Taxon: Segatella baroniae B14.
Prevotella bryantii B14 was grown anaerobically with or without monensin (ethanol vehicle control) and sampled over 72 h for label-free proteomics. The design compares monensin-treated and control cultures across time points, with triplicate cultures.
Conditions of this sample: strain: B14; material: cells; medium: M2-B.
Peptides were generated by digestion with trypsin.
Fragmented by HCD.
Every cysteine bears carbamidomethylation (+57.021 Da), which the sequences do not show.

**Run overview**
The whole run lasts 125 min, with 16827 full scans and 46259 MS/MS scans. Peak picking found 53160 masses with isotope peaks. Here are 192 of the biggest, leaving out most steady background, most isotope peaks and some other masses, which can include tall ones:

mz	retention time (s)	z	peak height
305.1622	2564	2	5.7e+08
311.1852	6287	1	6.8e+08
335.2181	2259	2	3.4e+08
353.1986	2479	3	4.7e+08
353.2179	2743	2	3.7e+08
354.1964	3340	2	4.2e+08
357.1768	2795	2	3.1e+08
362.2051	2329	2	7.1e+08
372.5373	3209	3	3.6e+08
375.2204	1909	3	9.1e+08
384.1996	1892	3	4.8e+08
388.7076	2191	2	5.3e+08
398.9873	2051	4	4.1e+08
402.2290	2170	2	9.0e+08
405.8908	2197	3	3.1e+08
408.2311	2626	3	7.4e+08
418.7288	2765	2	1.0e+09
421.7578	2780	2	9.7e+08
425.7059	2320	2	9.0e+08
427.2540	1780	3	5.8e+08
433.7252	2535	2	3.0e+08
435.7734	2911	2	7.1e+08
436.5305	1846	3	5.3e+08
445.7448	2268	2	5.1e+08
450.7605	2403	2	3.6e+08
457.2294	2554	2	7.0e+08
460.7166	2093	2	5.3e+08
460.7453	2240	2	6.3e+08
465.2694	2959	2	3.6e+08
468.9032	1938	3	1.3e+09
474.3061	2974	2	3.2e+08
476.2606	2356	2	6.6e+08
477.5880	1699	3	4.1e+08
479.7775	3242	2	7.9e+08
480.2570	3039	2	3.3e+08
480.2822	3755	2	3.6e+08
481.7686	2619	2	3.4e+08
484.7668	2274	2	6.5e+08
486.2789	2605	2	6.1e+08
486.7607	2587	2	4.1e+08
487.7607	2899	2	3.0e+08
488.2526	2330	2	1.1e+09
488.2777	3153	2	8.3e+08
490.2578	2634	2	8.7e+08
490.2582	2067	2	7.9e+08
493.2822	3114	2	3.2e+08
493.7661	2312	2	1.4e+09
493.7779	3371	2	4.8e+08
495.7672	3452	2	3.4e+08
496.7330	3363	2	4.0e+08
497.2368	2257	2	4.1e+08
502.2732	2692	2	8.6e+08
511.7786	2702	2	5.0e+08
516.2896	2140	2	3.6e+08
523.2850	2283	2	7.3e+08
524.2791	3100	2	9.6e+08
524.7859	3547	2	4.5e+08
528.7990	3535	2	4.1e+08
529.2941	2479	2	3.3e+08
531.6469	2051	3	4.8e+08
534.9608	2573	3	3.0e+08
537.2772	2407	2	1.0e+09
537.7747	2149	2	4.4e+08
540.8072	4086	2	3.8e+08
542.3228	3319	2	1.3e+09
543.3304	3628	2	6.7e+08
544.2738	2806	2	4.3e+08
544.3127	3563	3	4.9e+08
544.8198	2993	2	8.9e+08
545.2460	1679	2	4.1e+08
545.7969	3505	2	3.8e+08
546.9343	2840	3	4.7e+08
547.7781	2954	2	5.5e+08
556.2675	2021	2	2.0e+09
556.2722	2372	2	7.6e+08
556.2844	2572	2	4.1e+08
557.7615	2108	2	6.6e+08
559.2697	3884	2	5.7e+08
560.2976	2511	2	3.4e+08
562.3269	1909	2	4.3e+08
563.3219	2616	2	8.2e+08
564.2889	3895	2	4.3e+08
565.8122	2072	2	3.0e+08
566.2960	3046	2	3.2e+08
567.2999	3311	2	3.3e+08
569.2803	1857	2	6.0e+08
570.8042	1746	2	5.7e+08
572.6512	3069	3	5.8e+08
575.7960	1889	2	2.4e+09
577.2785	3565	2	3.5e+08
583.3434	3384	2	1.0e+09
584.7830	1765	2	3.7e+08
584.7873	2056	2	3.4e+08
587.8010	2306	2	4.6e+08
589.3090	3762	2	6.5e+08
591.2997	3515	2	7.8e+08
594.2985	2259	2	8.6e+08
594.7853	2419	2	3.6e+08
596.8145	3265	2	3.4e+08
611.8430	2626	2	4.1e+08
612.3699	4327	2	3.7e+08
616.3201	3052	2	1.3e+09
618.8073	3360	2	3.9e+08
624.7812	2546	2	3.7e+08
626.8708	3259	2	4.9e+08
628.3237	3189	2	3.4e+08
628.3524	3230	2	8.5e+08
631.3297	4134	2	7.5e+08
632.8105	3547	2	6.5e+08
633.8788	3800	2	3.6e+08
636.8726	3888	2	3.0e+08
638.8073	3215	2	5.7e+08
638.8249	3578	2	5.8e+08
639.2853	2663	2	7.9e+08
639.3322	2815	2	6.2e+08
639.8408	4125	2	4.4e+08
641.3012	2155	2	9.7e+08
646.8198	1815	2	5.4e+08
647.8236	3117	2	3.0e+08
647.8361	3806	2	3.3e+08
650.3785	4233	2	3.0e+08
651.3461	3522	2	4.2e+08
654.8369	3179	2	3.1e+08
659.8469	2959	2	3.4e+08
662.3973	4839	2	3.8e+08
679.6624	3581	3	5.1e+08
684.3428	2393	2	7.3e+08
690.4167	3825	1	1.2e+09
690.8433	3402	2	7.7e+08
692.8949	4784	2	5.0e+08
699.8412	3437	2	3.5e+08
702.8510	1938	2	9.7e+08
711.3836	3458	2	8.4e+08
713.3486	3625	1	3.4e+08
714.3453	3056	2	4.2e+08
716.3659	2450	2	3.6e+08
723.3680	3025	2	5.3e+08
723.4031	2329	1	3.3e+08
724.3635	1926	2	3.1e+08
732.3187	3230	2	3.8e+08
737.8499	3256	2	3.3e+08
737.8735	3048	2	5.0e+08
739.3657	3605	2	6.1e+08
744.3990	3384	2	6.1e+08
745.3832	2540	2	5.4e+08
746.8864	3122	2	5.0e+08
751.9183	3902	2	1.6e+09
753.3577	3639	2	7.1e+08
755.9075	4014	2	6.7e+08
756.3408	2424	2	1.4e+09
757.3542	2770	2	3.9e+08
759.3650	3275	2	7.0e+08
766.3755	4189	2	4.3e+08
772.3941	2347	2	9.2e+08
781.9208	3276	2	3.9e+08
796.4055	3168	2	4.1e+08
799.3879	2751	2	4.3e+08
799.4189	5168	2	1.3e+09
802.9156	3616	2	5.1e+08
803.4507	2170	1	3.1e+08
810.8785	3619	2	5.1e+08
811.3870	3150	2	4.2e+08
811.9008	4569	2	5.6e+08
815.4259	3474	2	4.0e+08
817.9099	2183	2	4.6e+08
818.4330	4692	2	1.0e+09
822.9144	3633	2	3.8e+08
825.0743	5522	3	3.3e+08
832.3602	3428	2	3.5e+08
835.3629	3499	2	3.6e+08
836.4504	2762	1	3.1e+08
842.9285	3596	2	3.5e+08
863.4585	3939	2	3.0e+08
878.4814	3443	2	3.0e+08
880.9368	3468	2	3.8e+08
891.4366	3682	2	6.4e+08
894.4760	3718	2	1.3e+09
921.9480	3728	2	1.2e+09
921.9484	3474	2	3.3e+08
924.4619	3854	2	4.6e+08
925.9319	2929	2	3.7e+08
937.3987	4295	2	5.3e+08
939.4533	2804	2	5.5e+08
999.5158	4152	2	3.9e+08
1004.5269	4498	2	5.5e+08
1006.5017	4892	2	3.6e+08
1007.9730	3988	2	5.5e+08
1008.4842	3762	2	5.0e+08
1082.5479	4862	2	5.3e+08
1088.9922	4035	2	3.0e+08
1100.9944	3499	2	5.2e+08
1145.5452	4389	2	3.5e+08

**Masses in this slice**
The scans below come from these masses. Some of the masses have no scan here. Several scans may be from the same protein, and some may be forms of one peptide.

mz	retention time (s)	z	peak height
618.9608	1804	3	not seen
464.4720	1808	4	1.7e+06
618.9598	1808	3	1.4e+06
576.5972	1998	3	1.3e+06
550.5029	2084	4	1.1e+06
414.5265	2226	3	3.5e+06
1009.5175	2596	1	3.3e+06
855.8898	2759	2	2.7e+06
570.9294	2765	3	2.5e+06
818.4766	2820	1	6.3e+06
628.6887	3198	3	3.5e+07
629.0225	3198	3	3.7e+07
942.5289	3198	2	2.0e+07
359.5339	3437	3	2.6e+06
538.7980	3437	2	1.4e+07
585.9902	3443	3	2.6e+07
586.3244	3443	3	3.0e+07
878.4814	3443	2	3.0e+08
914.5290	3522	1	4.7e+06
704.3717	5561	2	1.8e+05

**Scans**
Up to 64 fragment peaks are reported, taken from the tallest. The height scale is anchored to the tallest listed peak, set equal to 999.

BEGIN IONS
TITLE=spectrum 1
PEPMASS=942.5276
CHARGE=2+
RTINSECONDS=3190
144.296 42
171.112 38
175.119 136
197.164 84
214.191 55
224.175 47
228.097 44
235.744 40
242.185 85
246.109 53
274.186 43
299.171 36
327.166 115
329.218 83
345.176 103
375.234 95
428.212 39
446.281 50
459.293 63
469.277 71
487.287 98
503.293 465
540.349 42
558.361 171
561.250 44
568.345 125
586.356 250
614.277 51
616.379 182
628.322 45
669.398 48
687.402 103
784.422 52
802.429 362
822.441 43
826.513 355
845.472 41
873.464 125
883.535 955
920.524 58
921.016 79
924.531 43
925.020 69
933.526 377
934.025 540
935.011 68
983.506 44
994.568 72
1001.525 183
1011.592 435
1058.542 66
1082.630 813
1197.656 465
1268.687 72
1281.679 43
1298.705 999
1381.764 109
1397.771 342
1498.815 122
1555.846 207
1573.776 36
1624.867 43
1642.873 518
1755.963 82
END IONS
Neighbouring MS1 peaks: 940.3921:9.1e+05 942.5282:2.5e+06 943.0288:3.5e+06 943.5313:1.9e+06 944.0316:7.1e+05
Peak annotations:
| m/z | ion |
|---|---|
| 175.119 | y1 |
| 274.186 | y2 |
| 375.234 | y3 |
| 503.293 | y5 |
| 616.379 | y6 |
| 826.513 | y8 |
| 883.535 | y9 |
| 1011.592 | y10 |
| 1082.630 | y11 |
| 1197.656 | y12 |
| 1298.705 | y13 |
| 1397.771 | y14 |
| 1498.815 | y15 |
| 1555.846 | y16 |
| 1642.873 | y17 |
| 1755.963 | y18 |
| 242.185 | b2 |
| 329.218 | b3 |
| 487.287 | b5 |
| 586.356 | b6 |
| 687.402 | b7 |
| 802.429 | b8 |
| 873.464 | b9 |
| 1001.525 | b10 |
| 1058.542 | b11 |
| 1268.687 | b13 |
| 1381.764 | b14 |
| 994.568 | y10-17 |
| 1281.679 | y13-17 |
| 1624.867 | y17-18 |
| 224.175 | b2-18 |
| 469.277 | b5-18 |
| 568.345 | b6-18 |
| 669.398 | b7-18 |
| 784.422 | b8-18 |
| 983.506 | b10-18 |
| 214.191 | a2 |
| 459.293 | a5 |
| 558.361 | a6 |
| 845.472 | a9 |
| 933.526 | precursor-18^2 |
| 934.025 | precursor-17^2 |
| 171.112 | int. IG |
| 228.097 | int. SGT-18 |
| 246.109 | int. SGT |
| 345.176 | int. SGTV |
Possible identities:
#1 KISGTVTDAQGPIIGATVR, probability 99%

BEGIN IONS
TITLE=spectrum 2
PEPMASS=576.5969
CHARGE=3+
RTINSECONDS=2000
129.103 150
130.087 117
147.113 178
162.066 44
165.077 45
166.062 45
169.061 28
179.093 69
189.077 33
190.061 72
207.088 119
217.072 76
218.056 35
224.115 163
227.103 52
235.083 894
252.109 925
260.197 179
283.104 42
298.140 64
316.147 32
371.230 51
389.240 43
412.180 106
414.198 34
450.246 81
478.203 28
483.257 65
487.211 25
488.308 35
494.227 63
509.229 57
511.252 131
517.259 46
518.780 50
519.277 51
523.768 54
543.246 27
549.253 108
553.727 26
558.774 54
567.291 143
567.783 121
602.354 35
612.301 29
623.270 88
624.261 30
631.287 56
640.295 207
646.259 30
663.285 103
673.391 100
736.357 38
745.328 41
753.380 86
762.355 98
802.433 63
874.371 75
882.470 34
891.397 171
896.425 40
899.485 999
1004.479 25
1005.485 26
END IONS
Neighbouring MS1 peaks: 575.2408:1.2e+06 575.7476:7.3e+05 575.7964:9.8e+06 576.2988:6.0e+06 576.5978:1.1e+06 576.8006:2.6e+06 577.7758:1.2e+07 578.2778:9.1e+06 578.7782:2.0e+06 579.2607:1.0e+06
Peak annotations:
| m/z | ion |
|---|---|
| 147.113 | y1 |
| 494.227 | y4 |
| 631.287 | y5 |
| 316.147 | y5^2 |
| 549.253 | y9^2 |
| 129.103 | y1-18 |
| 130.087 | y1-17 |
| 567.291 | y5-64 |
| 517.259 | y9-64^2 |
| 169.061 | b2-18 |
| 283.104 | b3-18 |
Possible identities:
#1 EGNDTLHDTIHEM[Oxidation]AK at M+1, probability 75%

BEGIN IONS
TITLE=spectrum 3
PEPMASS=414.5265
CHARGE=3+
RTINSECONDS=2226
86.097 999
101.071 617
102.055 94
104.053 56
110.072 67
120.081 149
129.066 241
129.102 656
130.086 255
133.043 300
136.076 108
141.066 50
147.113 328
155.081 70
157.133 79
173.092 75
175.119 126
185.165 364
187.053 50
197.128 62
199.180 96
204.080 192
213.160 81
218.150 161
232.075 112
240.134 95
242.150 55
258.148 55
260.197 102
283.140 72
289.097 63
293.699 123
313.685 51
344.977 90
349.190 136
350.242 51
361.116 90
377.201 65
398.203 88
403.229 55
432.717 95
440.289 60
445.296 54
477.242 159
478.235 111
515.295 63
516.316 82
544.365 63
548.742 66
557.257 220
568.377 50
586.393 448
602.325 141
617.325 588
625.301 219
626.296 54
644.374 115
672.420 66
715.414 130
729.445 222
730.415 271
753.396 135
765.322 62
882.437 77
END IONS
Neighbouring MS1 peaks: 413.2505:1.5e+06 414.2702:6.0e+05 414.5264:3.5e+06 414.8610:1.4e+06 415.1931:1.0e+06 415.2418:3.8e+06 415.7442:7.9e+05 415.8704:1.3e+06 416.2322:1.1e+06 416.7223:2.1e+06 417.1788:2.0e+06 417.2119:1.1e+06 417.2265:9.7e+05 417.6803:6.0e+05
Peak annotations:
| m/z | ion |
|---|---|
| 147.113 | y1 |
| 218.150 | y2 |
| 349.190 | y3 |
| 478.235 | y4 |
| 625.301 | y5 |
| 753.396 | y6 |
| 377.201 | y6^2 |
| 882.437 | y7 |
| 477.242 | y8^2 |
| 557.257 | y9^2 |
| 129.066 | b2 |
| 289.097 | b3 |
| 129.102 | y1-18 |
| 130.086 | y1-17 |
| 432.717 | y7-18^2 |
| 548.742 | y9-17^2 |
| 101.071 | a2 |
| 361.116 | int. CAE |
| 102.055 | imm(E) |
| 104.053 | imm(M) |
| 120.081 | imm(F) |
| 133.043 | imm(C(cam)) |
Possible identities:
#1 GACAEKFEMAK, probability 99%

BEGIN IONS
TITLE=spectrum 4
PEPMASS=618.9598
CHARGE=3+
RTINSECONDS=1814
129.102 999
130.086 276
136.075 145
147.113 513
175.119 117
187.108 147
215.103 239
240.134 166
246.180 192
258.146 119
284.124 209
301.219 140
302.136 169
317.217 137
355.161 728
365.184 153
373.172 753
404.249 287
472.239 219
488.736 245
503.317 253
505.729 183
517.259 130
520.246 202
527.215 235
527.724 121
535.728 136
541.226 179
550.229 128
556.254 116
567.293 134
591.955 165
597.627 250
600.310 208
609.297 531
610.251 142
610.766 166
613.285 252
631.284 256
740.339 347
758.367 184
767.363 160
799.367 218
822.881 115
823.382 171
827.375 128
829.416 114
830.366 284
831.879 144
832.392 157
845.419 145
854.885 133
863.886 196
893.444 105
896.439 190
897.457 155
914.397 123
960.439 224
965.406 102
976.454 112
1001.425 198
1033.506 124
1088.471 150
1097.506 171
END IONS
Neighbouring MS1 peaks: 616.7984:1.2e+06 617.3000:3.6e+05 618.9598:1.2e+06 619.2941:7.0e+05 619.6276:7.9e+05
Peak annotations:
| m/z | ion |
|---|---|
| 147.113 | y1 |
| 365.184 | y3 |
| 631.284 | y5 |
| 845.419 | y7 |
| 960.439 | y8 |
| 1097.506 | y9 |
| 799.367 | y14^2 |
| 863.886 | y15^2 |
| 258.146 | b2 |
| 758.367 | b7 |
| 505.729 | b9^2 |
| 556.254 | b10^2 |
| 854.885 | b15^2 |
| 129.102 | y1-18 |
| 130.086 | y1-17 |
| 1033.506 | y9-64 |
| 767.363 | y14-64^2 |
| 240.134 | b2-18 |
| 527.215 | b5-17 |
| 597.627 | precursor-64^3 |
| 613.285 | precursor-17^3 |
Possible identities:
#1 KEGNDTLHDTIHEM[Oxidation]AK, probability 99%

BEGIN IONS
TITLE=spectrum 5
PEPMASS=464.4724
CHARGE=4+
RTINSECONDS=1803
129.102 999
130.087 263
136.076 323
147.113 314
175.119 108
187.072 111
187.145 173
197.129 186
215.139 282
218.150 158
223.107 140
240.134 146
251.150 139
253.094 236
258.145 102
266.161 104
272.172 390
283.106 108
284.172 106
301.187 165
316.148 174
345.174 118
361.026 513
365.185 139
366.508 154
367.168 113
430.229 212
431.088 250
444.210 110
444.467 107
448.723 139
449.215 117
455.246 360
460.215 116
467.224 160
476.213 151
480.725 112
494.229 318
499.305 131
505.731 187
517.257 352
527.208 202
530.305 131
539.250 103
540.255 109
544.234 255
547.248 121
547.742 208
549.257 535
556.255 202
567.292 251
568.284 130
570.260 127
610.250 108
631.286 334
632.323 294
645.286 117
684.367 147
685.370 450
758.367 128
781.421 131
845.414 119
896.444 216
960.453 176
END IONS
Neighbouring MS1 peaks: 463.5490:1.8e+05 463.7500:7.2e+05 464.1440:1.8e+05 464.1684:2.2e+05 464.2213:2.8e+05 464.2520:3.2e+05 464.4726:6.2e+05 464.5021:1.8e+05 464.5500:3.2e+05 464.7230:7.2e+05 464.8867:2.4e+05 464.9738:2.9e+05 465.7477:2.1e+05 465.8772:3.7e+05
The same neutral mass as scan 4, at another charge and at about the same time. Recurring here: that scan's b7, b9^2, b10^2, y1, y3, y5, y7 and y8.
Peak annotations:
| m/z | ion |
|---|---|
| 147.113 | y1 |
| 218.150 | y2 |
| 365.185 | y3 |
| 494.229 | y4 |
| 631.286 | y5 |
| 316.148 | y5^2 |
| 845.414 | y7 |
| 960.453 | y8 |
| 480.725 | y8^2 |
| 549.257 | y9^2 |
| 366.508 | y9^3 |
| 258.145 | b2 |
| 544.234 | b5 |
| 645.286 | b6 |
| 758.367 | b7 |
| 505.731 | b9^2 |
| 556.255 | b10^2 |
| 570.260 | b15^3 |
| 129.102 | y1-18 |
| 130.087 | y1-17 |
| 301.187 | y3-64 |
| 430.229 | y4-64 |
| 476.213 | y4-18 |
| 567.292 | y5-64 |
| 781.421 | y7-64 |
| 896.444 | y8-64 |
| 517.257 | y9-64^2 |
| 540.255 | y9-18^2 |
| 240.134 | b2-18 |
| 527.208 | b5-17 |
| 547.248 | b10-18^2 |
| 547.742 | b10-17^2 |
| 460.215 | precursor-17^4 |
| 444.210 | int. NDTL |
| 467.224 | int. DTLH |
Possible identities:
#1 KEGNDTLHDTIHEM[Oxidation]AK, probability 99%

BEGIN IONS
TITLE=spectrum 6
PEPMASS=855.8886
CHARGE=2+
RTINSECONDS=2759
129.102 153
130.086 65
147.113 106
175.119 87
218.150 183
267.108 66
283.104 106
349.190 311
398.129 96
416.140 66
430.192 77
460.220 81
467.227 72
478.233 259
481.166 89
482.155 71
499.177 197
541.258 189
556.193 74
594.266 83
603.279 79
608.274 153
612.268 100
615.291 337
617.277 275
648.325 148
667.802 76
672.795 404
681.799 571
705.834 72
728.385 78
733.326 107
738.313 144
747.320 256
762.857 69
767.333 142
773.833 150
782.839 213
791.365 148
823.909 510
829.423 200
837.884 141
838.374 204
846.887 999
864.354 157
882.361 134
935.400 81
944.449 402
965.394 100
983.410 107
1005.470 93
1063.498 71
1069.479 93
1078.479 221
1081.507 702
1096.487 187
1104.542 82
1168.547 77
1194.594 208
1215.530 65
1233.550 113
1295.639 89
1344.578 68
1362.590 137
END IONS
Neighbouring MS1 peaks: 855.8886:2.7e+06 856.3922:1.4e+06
Peak annotations:
| m/z | ion |
|---|---|
| 147.113 | y1 |
| 218.150 | y2 |
| 349.190 | y3 |
| 478.233 | y4 |
| 615.291 | y5 |
| 829.423 | y7 |
| 944.449 | y8 |
| 1081.507 | y9 |
| 541.258 | y9^2 |
| 1194.594 | y10 |
| 1295.639 | y11 |
| 648.325 | y11^2 |
| 705.834 | y12^2 |
| 762.857 | y13^2 |
| 791.365 | y14^2 |
| 416.140 | b4 |
| 767.333 | b7 |
| 882.361 | b8 |
| 983.410 | b9 |
| 1096.487 | b10 |
| 1233.550 | b11 |
| 617.277 | b11^2 |
| 1362.590 | b12 |
| 681.799 | b12^2 |
| 747.320 | b13^2 |
| 782.839 | b14^2 |
| 129.102 | y1-18 |
| 130.086 | y1-17 |
| 460.220 | y4-18 |
| 1063.498 | y9-18 |
| 283.104 | b3-18 |
| 398.129 | b4-18 |
| 499.177 | b5-18 |
| 612.268 | b6-18 |
| 864.354 | b8-18 |
| 965.394 | b9-18 |
| 1078.479 | b10-18 |
| 1215.530 | b11-18 |
| 608.274 | b11-18^2 |
| 1344.578 | b12-18 |
| 672.795 | b12-18^2 |
| 738.313 | b13-18^2 |
| 773.833 | b14-18^2 |
| 846.887 | precursor-18^2 |
| 267.108 | int. HE |
| 467.227 | int. DTLH |
Possible identities:
#1 EGNDTLHDTIHEMAK, probability 99%

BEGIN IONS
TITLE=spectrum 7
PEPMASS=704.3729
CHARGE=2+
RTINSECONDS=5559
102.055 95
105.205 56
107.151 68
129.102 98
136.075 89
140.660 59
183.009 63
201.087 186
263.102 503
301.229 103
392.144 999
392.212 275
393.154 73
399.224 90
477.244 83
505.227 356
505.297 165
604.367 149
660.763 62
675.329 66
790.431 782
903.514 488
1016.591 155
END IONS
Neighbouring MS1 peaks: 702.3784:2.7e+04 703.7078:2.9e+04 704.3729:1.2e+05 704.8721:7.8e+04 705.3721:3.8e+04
Peak annotations:
| m/z | ion |
|---|---|
| 392.212 | y4 |
| 505.297 | y5 |
| 604.367 | y6 |
| 790.431 | y8 |
| 903.514 | y9 |
| 1016.591 | y10 |
| 263.102 | b2 |
| 392.144 | b3 |
| 505.227 | b4 |
| 675.329 | b6 |
| 129.102 | y1-18 |
| 201.087 | int. AE |
| 399.224 | int. LGEV |
| 102.055 | imm(E) |
| 136.075 | imm(Y) |
Possible identities:
#1 [Formyl]-YAELLGEVLGSTK, probability 90%

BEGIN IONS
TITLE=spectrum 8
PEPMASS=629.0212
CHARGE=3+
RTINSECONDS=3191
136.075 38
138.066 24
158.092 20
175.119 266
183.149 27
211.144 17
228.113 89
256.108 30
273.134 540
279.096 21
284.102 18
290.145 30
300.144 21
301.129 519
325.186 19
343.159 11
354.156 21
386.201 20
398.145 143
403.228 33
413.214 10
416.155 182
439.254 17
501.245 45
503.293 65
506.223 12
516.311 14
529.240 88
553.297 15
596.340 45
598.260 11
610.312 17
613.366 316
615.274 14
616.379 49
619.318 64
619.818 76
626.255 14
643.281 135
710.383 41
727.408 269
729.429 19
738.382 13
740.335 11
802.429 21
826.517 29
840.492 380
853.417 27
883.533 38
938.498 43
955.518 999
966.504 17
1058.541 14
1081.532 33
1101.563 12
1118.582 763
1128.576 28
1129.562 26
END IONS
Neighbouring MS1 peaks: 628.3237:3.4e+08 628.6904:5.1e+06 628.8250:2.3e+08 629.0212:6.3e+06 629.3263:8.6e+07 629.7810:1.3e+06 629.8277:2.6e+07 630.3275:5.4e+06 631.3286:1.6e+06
Peak annotations:
| m/z | ion |
|---|---|
| 175.119 | y1 |
| 503.293 | y5 |
| 616.379 | y6 |
| 826.517 | y8 |
| 883.533 | y9 |
| 802.429 | b8 |
| 1058.541 | b11 |
| 158.092 | y1-17 |
Possible identities:
#1 KISGTVTDAQGPIIGATVR at M+1, probability 65%

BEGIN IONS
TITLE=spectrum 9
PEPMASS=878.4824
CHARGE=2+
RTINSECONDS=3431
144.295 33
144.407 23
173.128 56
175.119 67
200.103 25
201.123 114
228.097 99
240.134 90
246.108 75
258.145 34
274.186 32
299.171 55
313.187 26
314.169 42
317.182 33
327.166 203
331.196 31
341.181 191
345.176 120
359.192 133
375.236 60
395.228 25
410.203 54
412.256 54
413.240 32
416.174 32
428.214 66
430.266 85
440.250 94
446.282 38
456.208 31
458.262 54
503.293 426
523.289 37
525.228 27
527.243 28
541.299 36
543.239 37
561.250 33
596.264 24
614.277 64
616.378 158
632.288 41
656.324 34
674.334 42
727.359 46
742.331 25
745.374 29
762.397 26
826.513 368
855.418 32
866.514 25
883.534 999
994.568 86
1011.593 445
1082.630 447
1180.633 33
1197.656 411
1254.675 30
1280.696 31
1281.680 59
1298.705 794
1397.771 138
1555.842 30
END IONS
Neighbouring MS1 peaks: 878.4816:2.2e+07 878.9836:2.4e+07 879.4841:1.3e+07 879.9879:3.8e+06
Relative to scan 1, this peptide measures about 128.09 Da lighter. Shared peaks include scan 1's y8, y9, y10, y11, y12, y13, y14 and y16. Moved by the same mass: scan 1's b3 to 201.123 (b2 here), b5 to 359.192 (b4 here), b6 to 458.262 (b5 here), b8 to 674.334 (b7 here), b9 to 745.374 (b8 here).
Peak annotations:
| m/z | ion |
|---|---|
| 175.119 | y1 |
| 274.186 | y2 |
| 375.236 | y3 |
| 503.293 | y5 |
| 616.378 | y6 |
| 826.513 | y8 |
| 883.534 | y9 |
| 1011.593 | y10 |
| 1082.630 | y11 |
| 1197.656 | y12 |
| 1298.705 | y13 |
| 1397.771 | y14 |
| 1555.842 | y16 |
| 201.123 | b2 |
| 258.145 | b3 |
| 359.192 | b4 |
| 458.262 | b5 |
| 674.334 | b7 |
| 745.374 | b8 |
| 866.514 | y9-17 |
| 994.568 | y10-17 |
| 1180.633 | y12-17 |
| 1280.696 | y13-18 |
| 1281.680 | y13-17 |
| 240.134 | b3-18 |
| 341.181 | b4-18 |
| 440.250 | b5-18 |
| 541.299 | b6-18 |
| 656.324 | b7-18 |
| 727.359 | b8-18 |
| 855.418 | b9-18 |
| 173.128 | a2 |
| 331.196 | a4 |
| 430.266 | a5 |
| 200.103 | int. AQ |
| 228.097 | int. SGT-18 |
| 246.108 | int. SGT |
| 345.176 | int. SGTV |
| 416.174 | int. TDAQ |
Possible identities:
#1 ISGTVTDAQGPIIGATVR, probability 99%

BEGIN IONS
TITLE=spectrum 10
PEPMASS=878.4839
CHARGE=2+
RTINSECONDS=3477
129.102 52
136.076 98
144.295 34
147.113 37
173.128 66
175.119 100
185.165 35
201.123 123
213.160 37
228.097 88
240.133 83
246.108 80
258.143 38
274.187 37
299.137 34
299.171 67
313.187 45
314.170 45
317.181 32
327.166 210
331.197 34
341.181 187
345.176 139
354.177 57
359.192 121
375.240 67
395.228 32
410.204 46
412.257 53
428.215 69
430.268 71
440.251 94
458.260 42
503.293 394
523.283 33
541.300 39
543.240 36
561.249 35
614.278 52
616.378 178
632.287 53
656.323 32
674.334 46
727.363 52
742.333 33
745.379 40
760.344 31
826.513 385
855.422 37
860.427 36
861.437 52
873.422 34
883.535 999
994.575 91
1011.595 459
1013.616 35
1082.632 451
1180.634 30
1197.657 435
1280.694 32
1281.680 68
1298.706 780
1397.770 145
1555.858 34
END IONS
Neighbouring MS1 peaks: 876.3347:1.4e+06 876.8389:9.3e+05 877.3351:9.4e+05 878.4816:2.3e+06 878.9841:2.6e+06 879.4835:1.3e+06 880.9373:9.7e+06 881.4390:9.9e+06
Same precursor as scan 9. The peaks in common include scan 9's y6, y8, y9, y10, y11, y12, y13 and y14.
Peak annotations:
| m/z | ion |
|---|---|
| 175.119 | y1 |
| 274.187 | y2 |
| 503.293 | y5 |
| 616.378 | y6 |
| 826.513 | y8 |
| 883.535 | y9 |
| 1011.595 | y10 |
| 1082.632 | y11 |
| 1197.657 | y12 |
| 1298.706 | y13 |
| 1397.770 | y14 |
| 201.123 | b2 |
| 258.143 | b3 |
| 359.192 | b4 |
| 458.260 | b5 |
| 674.334 | b7 |
| 873.422 | b9 |
| 994.575 | y10-17 |
| 1180.634 | y12-17 |
| 1280.694 | y13-18 |
| 1281.680 | y13-17 |
| 240.133 | b3-18 |
| 341.181 | b4-18 |
| 440.251 | b5-18 |
| 541.300 | b6-18 |
| 656.323 | b7-18 |
| 727.363 | b8-18 |
| 855.422 | b9-18 |
| 173.128 | a2 |
| 331.197 | a4 |
| 430.268 | a5 |
| 228.097 | int. SGT-18 |
| 246.108 | int. SGT |
| 345.176 | int. SGTV |
| 354.177 | int. AQGP |
Possible identities:
#1 ISGTVTDAQGPIIGATVR, probability 99%

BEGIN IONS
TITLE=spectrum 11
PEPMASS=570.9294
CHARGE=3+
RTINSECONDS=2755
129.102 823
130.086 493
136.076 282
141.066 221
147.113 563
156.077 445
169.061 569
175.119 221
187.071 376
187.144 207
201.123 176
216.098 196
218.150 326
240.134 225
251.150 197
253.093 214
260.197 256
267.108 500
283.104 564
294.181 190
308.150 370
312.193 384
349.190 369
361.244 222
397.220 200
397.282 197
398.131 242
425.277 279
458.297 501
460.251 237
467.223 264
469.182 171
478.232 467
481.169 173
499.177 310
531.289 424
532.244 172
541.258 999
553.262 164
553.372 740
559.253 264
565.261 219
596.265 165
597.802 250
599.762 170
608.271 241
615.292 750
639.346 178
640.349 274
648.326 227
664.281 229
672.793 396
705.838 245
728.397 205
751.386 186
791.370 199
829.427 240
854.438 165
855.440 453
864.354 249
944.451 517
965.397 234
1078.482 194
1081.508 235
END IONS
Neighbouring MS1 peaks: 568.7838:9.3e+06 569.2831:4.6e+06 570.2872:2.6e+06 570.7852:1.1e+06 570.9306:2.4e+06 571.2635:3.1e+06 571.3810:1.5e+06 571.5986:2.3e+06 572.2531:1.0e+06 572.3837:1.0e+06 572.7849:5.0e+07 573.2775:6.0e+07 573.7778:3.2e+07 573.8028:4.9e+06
The same neutral mass as scan 6, in a different charge state and at about the same time. The peaks in common include scan 6's y5, y7, y8, y9, y9^2, y11^2, y12^2 and y14^2.
Peak annotations:
| m/z | ion |
|---|---|
| 147.113 | y1 |
| 218.150 | y2 |
| 349.190 | y3 |
| 478.232 | y4 |
| 615.292 | y5 |
| 308.150 | y5^2 |
| 829.427 | y7 |
| 944.451 | y8 |
| 1081.508 | y9 |
| 541.258 | y9^2 |
| 597.802 | y10^2 |
| 648.326 | y11^2 |
| 705.838 | y12^2 |
| 791.370 | y14^2 |
| 187.071 | b2 |
| 129.102 | y1-18 |
| 130.086 | y1-17 |
| 201.123 | y2-17 |
| 169.061 | b2-18 |
| 283.104 | b3-18 |
| 398.131 | b4-18 |
| 499.177 | b5-18 |
| 864.354 | b8-18 |
| 965.397 | b9-18 |
| 1078.482 | b10-18 |
| 608.271 | b11-18^2 |
| 672.793 | b12-18^2 |
| 251.150 | int. LH |
| 253.093 | int. HD |
| 267.108 | int. HE |
| 467.223 | int. DTLH |
Possible identities:
#1 EGNDTLHDTIHEMAK, probability 99%

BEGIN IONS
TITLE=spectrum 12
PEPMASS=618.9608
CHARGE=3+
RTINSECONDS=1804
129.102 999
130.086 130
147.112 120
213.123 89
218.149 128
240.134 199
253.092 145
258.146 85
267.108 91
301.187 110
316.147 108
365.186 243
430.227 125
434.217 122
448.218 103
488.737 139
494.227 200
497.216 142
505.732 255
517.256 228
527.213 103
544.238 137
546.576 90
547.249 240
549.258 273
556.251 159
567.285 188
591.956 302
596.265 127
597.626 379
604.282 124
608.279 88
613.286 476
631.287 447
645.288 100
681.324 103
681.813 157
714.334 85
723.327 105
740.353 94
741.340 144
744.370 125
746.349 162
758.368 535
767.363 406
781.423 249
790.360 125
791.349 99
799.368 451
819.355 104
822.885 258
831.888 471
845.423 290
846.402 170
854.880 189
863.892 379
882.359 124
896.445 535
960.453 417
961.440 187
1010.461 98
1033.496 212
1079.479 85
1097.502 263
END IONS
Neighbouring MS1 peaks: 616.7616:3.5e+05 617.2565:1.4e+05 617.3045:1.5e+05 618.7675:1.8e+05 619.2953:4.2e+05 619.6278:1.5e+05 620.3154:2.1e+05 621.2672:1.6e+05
The same neutral mass as scan 5, in a different charge state and at about the same time. Shared peaks include that scan's y2, y3, y4, y5, y5^2, y7, y8 and y9^2.
Peak annotations:
| m/z | ion |
|---|---|
| 147.112 | y1 |
| 218.149 | y2 |
| 365.186 | y3 |
| 494.227 | y4 |
| 631.287 | y5 |
| 316.147 | y5^2 |
| 744.370 | y6 |
| 845.423 | y7 |
| 960.453 | y8 |
| 1097.502 | y9 |
| 549.258 | y9^2 |
| 799.368 | y14^2 |
| 863.892 | y15^2 |
| 258.146 | b2 |
| 544.238 | b5 |
| 645.288 | b6 |
| 758.368 | b7 |
| 448.218 | b8^2 |
| 1010.461 | b9 |
| 505.732 | b9^2 |
| 556.251 | b10^2 |
| 681.324 | b12^2 |
| 819.355 | b14^2 |
| 854.880 | b15^2 |
| 129.102 | y1-18 |
| 130.086 | y1-17 |
| 301.187 | y3-64 |
| 430.227 | y4-64 |
| 567.285 | y5-64 |
| 781.423 | y7-64 |
| 896.445 | y8-64 |
| 1079.479 | y9-18 |
| 517.256 | y9-64^2 |
| 790.360 | y14-18^2 |
| 831.888 | y15-64^2 |
| 240.134 | b2-18 |
| 527.213 | b5-17 |
| 740.353 | b7-18 |
| 741.340 | b7-17 |
| 497.216 | b9-17^2 |
| 547.249 | b10-18^2 |
| 604.282 | b11-17^2 |
| 597.626 | precursor-64^3 |
| 613.286 | precursor-17^3 |
| 253.092 | int. HD |
| 267.108 | int. HE |
Possible identities:
#1 KEGNDTLHDTIHEM[Oxidation]AK, probability 99%

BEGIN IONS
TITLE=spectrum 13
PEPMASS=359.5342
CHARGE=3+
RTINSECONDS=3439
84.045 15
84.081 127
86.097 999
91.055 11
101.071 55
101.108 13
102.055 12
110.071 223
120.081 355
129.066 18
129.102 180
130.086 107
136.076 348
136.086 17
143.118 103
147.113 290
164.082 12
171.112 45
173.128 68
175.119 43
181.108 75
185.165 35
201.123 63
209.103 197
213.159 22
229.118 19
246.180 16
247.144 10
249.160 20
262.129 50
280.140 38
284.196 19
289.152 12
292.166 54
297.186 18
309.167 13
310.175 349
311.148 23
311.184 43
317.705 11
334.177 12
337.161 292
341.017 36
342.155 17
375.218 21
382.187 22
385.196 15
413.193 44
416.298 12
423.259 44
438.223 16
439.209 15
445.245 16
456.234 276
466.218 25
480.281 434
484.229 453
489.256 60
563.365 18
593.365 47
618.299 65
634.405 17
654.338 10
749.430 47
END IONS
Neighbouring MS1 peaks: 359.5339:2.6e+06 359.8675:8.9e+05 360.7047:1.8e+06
Peak annotations:
| m/z | ion |
|---|---|
| 147.113 | y1 |
| 310.175 | y2 |
| 423.259 | y3 |
| 480.281 | y4 |
| 593.365 | y5 |
| 297.186 | y5^2 |
| 209.103 | b2 |
| 280.140 | b3 |
| 337.161 | b4 |
| 484.229 | b5 |
| 654.338 | b7 |
| 129.102 | y1-18 |
| 130.086 | y1-17 |
| 292.166 | y2-18 |
| 262.129 | b3-18 |
| 466.218 | b5-18 |
| 181.108 | a2 |
| 309.167 | a4 |
| 456.234 | a5 |
| 101.071 | int. AG-28 |
| 129.066 | int. AG |
| 143.118 | int. LG-28 |
| 171.112 | int. LG |
| 284.196 | int. LGL |
| 334.177 | int. GLY |
| 84.081 | imm(K-17) |
| 86.097 | imm(L/I) |
| 101.108 | imm(K) |
| 110.071 | imm(H) |
| 120.081 | imm(F) |
| 136.076 | imm(Y) |
Possible identities:
#1 HAAGFLGLYK, probability 99%

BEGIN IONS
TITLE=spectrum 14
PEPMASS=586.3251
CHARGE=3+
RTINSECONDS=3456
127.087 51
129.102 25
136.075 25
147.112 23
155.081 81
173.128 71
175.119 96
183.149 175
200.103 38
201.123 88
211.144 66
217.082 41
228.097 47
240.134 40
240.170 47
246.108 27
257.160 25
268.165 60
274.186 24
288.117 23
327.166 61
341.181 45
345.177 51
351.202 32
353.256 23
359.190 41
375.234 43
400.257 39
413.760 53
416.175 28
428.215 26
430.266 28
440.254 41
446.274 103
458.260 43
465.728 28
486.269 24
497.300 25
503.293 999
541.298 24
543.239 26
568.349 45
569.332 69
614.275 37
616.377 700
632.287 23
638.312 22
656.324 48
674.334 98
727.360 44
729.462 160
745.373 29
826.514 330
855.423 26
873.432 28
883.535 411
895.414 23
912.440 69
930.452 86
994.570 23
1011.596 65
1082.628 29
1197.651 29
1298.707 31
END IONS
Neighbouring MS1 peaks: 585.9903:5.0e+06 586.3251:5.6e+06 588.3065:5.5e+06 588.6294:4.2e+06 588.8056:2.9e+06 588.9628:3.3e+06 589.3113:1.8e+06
Peak annotations:
| m/z | ion |
|---|---|
| 175.119 | y1 |
| 274.186 | y2 |
| 375.234 | y3 |
| 446.274 | y4 |
| 503.293 | y5 |
| 616.377 | y6 |
| 729.462 | y7 |
| 826.514 | y8 |
| 413.760 | y8^2 |
| 883.535 | y9 |
| 1011.596 | y10 |
| 1082.628 | y11 |
| 1197.651 | y12 |
| 1298.707 | y13 |
| 201.123 | b2 |
| 359.190 | b4 |
| 458.260 | b5 |
| 674.334 | b7 |
| 745.373 | b8 |
| 873.432 | b9 |
| 930.452 | b10 |
| 257.160 | y2-17 |
| 486.269 | y5-17 |
| 994.570 | y10-17 |
| 497.300 | y10-18^2 |
| 240.134 | b3-18 |
| 341.181 | b4-18 |
| 440.254 | b5-18 |
| 541.298 | b6-18 |
| 656.324 | b7-18 |
| 727.360 | b8-18 |
| 855.423 | b9-18 |
| 912.440 | b10-18 |
| 173.128 | a2 |
| 430.266 | a5 |
| 127.087 | int. GP-28 |
| 155.081 | int. GP |
| 183.149 | int. PI-28 |
| 200.103 | int. AQ |
| 211.144 | int. PI |
| 217.082 | int. TD |
| 228.097 | int. SGT-18 |
| 246.108 | int. SGT |
| 268.165 | int. GPI |
| 288.117 | int. TDA |
| 345.177 | int. SGTV |
| 416.175 | int. TDAQ |
Possible identities:
#1 ISGTVTDAQGPIIGATVR at M+1, probability 99%

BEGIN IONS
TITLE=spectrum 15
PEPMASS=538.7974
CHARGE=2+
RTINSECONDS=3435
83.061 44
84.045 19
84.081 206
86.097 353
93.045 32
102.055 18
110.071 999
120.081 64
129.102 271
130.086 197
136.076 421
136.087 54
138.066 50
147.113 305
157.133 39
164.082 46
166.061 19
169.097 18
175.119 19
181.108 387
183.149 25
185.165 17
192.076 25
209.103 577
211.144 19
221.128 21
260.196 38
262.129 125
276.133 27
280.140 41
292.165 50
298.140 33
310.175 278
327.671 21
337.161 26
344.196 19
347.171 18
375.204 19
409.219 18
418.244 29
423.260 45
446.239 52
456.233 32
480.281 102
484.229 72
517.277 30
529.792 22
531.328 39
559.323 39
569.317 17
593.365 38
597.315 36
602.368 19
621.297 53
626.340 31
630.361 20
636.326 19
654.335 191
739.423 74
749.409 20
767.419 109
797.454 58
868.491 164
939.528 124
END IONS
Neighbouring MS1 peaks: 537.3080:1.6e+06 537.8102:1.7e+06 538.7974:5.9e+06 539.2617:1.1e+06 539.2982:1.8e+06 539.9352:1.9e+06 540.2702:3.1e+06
Same neutral mass as scan 13, at another charge and at about the same time. Shared peaks include that scan's b4, b5, b7, y1, y2, y3, y4 and y5.
Peak annotations:
| m/z | ion |
|---|---|
| 147.113 | y1 |
| 310.175 | y2 |
| 423.260 | y3 |
| 480.281 | y4 |
| 593.365 | y5 |
| 797.454 | y7 |
| 868.491 | y8 |
| 939.528 | y9 |
| 209.103 | b2 |
| 280.140 | b3 |
| 337.161 | b4 |
| 484.229 | b5 |
| 597.315 | b6 |
| 654.335 | b7 |
| 327.671 | b7^2 |
| 767.419 | b8 |
| 129.102 | y1-18 |
| 130.086 | y1-17 |
| 292.165 | y2-18 |
| 262.129 | b3-18 |
| 636.326 | b7-18 |
| 749.409 | b8-18 |
| 375.204 | b8-18^2 |
| 181.108 | a2 |
| 456.233 | a5 |
| 569.317 | a6 |
| 626.340 | a7 |
| 739.423 | a8 |
| 529.792 | precursor-18^2 |
| 276.133 | int. AGF |
| 347.171 | int. AAGF |
| 84.081 | imm(K-17) |
| 86.097 | imm(L/I) |
| 110.071 | imm(H) |
| 120.081 | imm(F) |
| 136.076 | imm(Y) |
Possible identities:
#1 HAAGFLGLYK, probability 99%

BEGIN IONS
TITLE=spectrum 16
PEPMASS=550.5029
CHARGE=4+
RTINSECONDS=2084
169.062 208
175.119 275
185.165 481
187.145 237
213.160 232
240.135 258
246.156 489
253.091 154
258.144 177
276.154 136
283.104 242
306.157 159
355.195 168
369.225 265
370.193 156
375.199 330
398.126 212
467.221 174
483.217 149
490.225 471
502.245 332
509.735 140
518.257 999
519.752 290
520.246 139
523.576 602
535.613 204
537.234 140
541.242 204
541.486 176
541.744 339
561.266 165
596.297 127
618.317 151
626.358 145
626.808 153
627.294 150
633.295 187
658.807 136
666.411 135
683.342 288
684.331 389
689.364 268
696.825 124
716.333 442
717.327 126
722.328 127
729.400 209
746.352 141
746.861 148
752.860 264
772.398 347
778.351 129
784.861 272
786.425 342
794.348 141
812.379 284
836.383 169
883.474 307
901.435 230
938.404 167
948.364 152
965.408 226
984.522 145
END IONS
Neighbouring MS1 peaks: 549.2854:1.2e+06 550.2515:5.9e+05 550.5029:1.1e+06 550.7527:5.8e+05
Peak annotations:
| m/z | ion |
|---|---|
| 175.119 | y1 |
| 246.156 | y2 |
| 375.199 | y3 |
| 490.225 | y4 |
| 618.317 | y5 |
| 689.364 | y6 |
| 836.383 | y7 |
| 483.217 | y8^2 |
| 658.807 | y11^2 |
| 716.333 | y12^2 |
| 784.861 | y13^2 |
| 523.576 | y13^3 |
| 561.266 | y14^3 |
| 633.295 | y16^3 |
| 772.398 | y7-64 |
| 901.435 | y8-64 |
| 684.331 | y12-64^2 |
| 752.860 | y13-64^2 |
| 169.062 | b2-18 |
| 283.104 | b3-18 |
| 398.126 | b4-18 |
| 965.408 | b9-18 |
Possible identities:
#1 EGNDTLHDTIHEM[Oxidation]AKDEAR at M+1, probability 99%

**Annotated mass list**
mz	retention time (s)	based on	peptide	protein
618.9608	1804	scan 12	KEGNDTLHDTIHEM[Oxidation]AK	Rubredoxin/rubrerythrin (D8DTP5)
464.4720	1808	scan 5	KEGNDTLHDTIHEM[Oxidation]AK	Rubredoxin/rubrerythrin (D8DTP5)
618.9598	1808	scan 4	KEGNDTLHDTIHEM[Oxidation]AK	Rubredoxin/rubrerythrin (D8DTP5)
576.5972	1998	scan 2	EGNDTLHDTIHEM[Oxidation]AK at M+1 (uncertain)	Rubredoxin/rubrerythrin (D8DTP5), if the peptide is right
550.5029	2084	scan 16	EGNDTLHDTIHEM[Oxidation]AKDEAR at M+1	Rubredoxin/rubrerythrin (D8DTP5)
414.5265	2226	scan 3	GACAEKFEMAK	Rubredoxin/rubrerythrin (D8DTP5)
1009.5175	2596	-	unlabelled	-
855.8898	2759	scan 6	EGNDTLHDTIHEMAK	Rubredoxin/rubrerythrin (D8DTP5)
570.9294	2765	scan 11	EGNDTLHDTIHEMAK	Rubredoxin/rubrerythrin (D8DTP5)
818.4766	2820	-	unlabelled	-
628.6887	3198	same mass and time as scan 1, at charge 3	KISGTVTDAQGPIIGATVR	TonB-dependent receptor, plug (D8DY14)
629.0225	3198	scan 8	KISGTVTDAQGPIIGATVR at M+1 (uncertain)	TonB-dependent receptor, plug (D8DY14), if the peptide is right
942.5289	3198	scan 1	KISGTVTDAQGPIIGATVR	TonB-dependent receptor, plug (D8DY14)
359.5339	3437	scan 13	HAAGFLGLYK	Rubredoxin/rubrerythrin (D8DTP5)
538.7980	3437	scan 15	HAAGFLGLYK	Rubredoxin/rubrerythrin (D8DTP5)
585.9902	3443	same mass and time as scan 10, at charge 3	ISGTVTDAQGPIIGATVR	TonB-dependent receptor, plug (D8DY14)
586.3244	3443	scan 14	ISGTVTDAQGPIIGATVR at M+1	TonB-dependent receptor, plug (D8DY14)
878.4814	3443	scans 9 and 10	ISGTVTDAQGPIIGATVR	TonB-dependent receptor, plug (D8DY14)
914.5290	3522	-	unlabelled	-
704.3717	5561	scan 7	[Formyl]-YAELLGEVLGSTK	Rubredoxin/rubrerythrin (D8DTP5)

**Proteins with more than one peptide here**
- Scans 1, 9, 10 and 14: 2 peptides of TonB-dependent receptor, plug (PBR_0363, D8DY14, Segatella baroniae). These scans cover residues 33-51 of its 1084 residues. Scan 8 may belong here too.
- Scans 3, 4, 5, 6, 7, 11, 12, 13, 15 and 16: 6 peptides of Rubredoxin/rubrerythrin (PBR_1296, D8DTP5, Segatella baroniae). These scans cover residues 114-126, 138-148 and 152-181 of its 185 residues. Scan 2 may belong here too.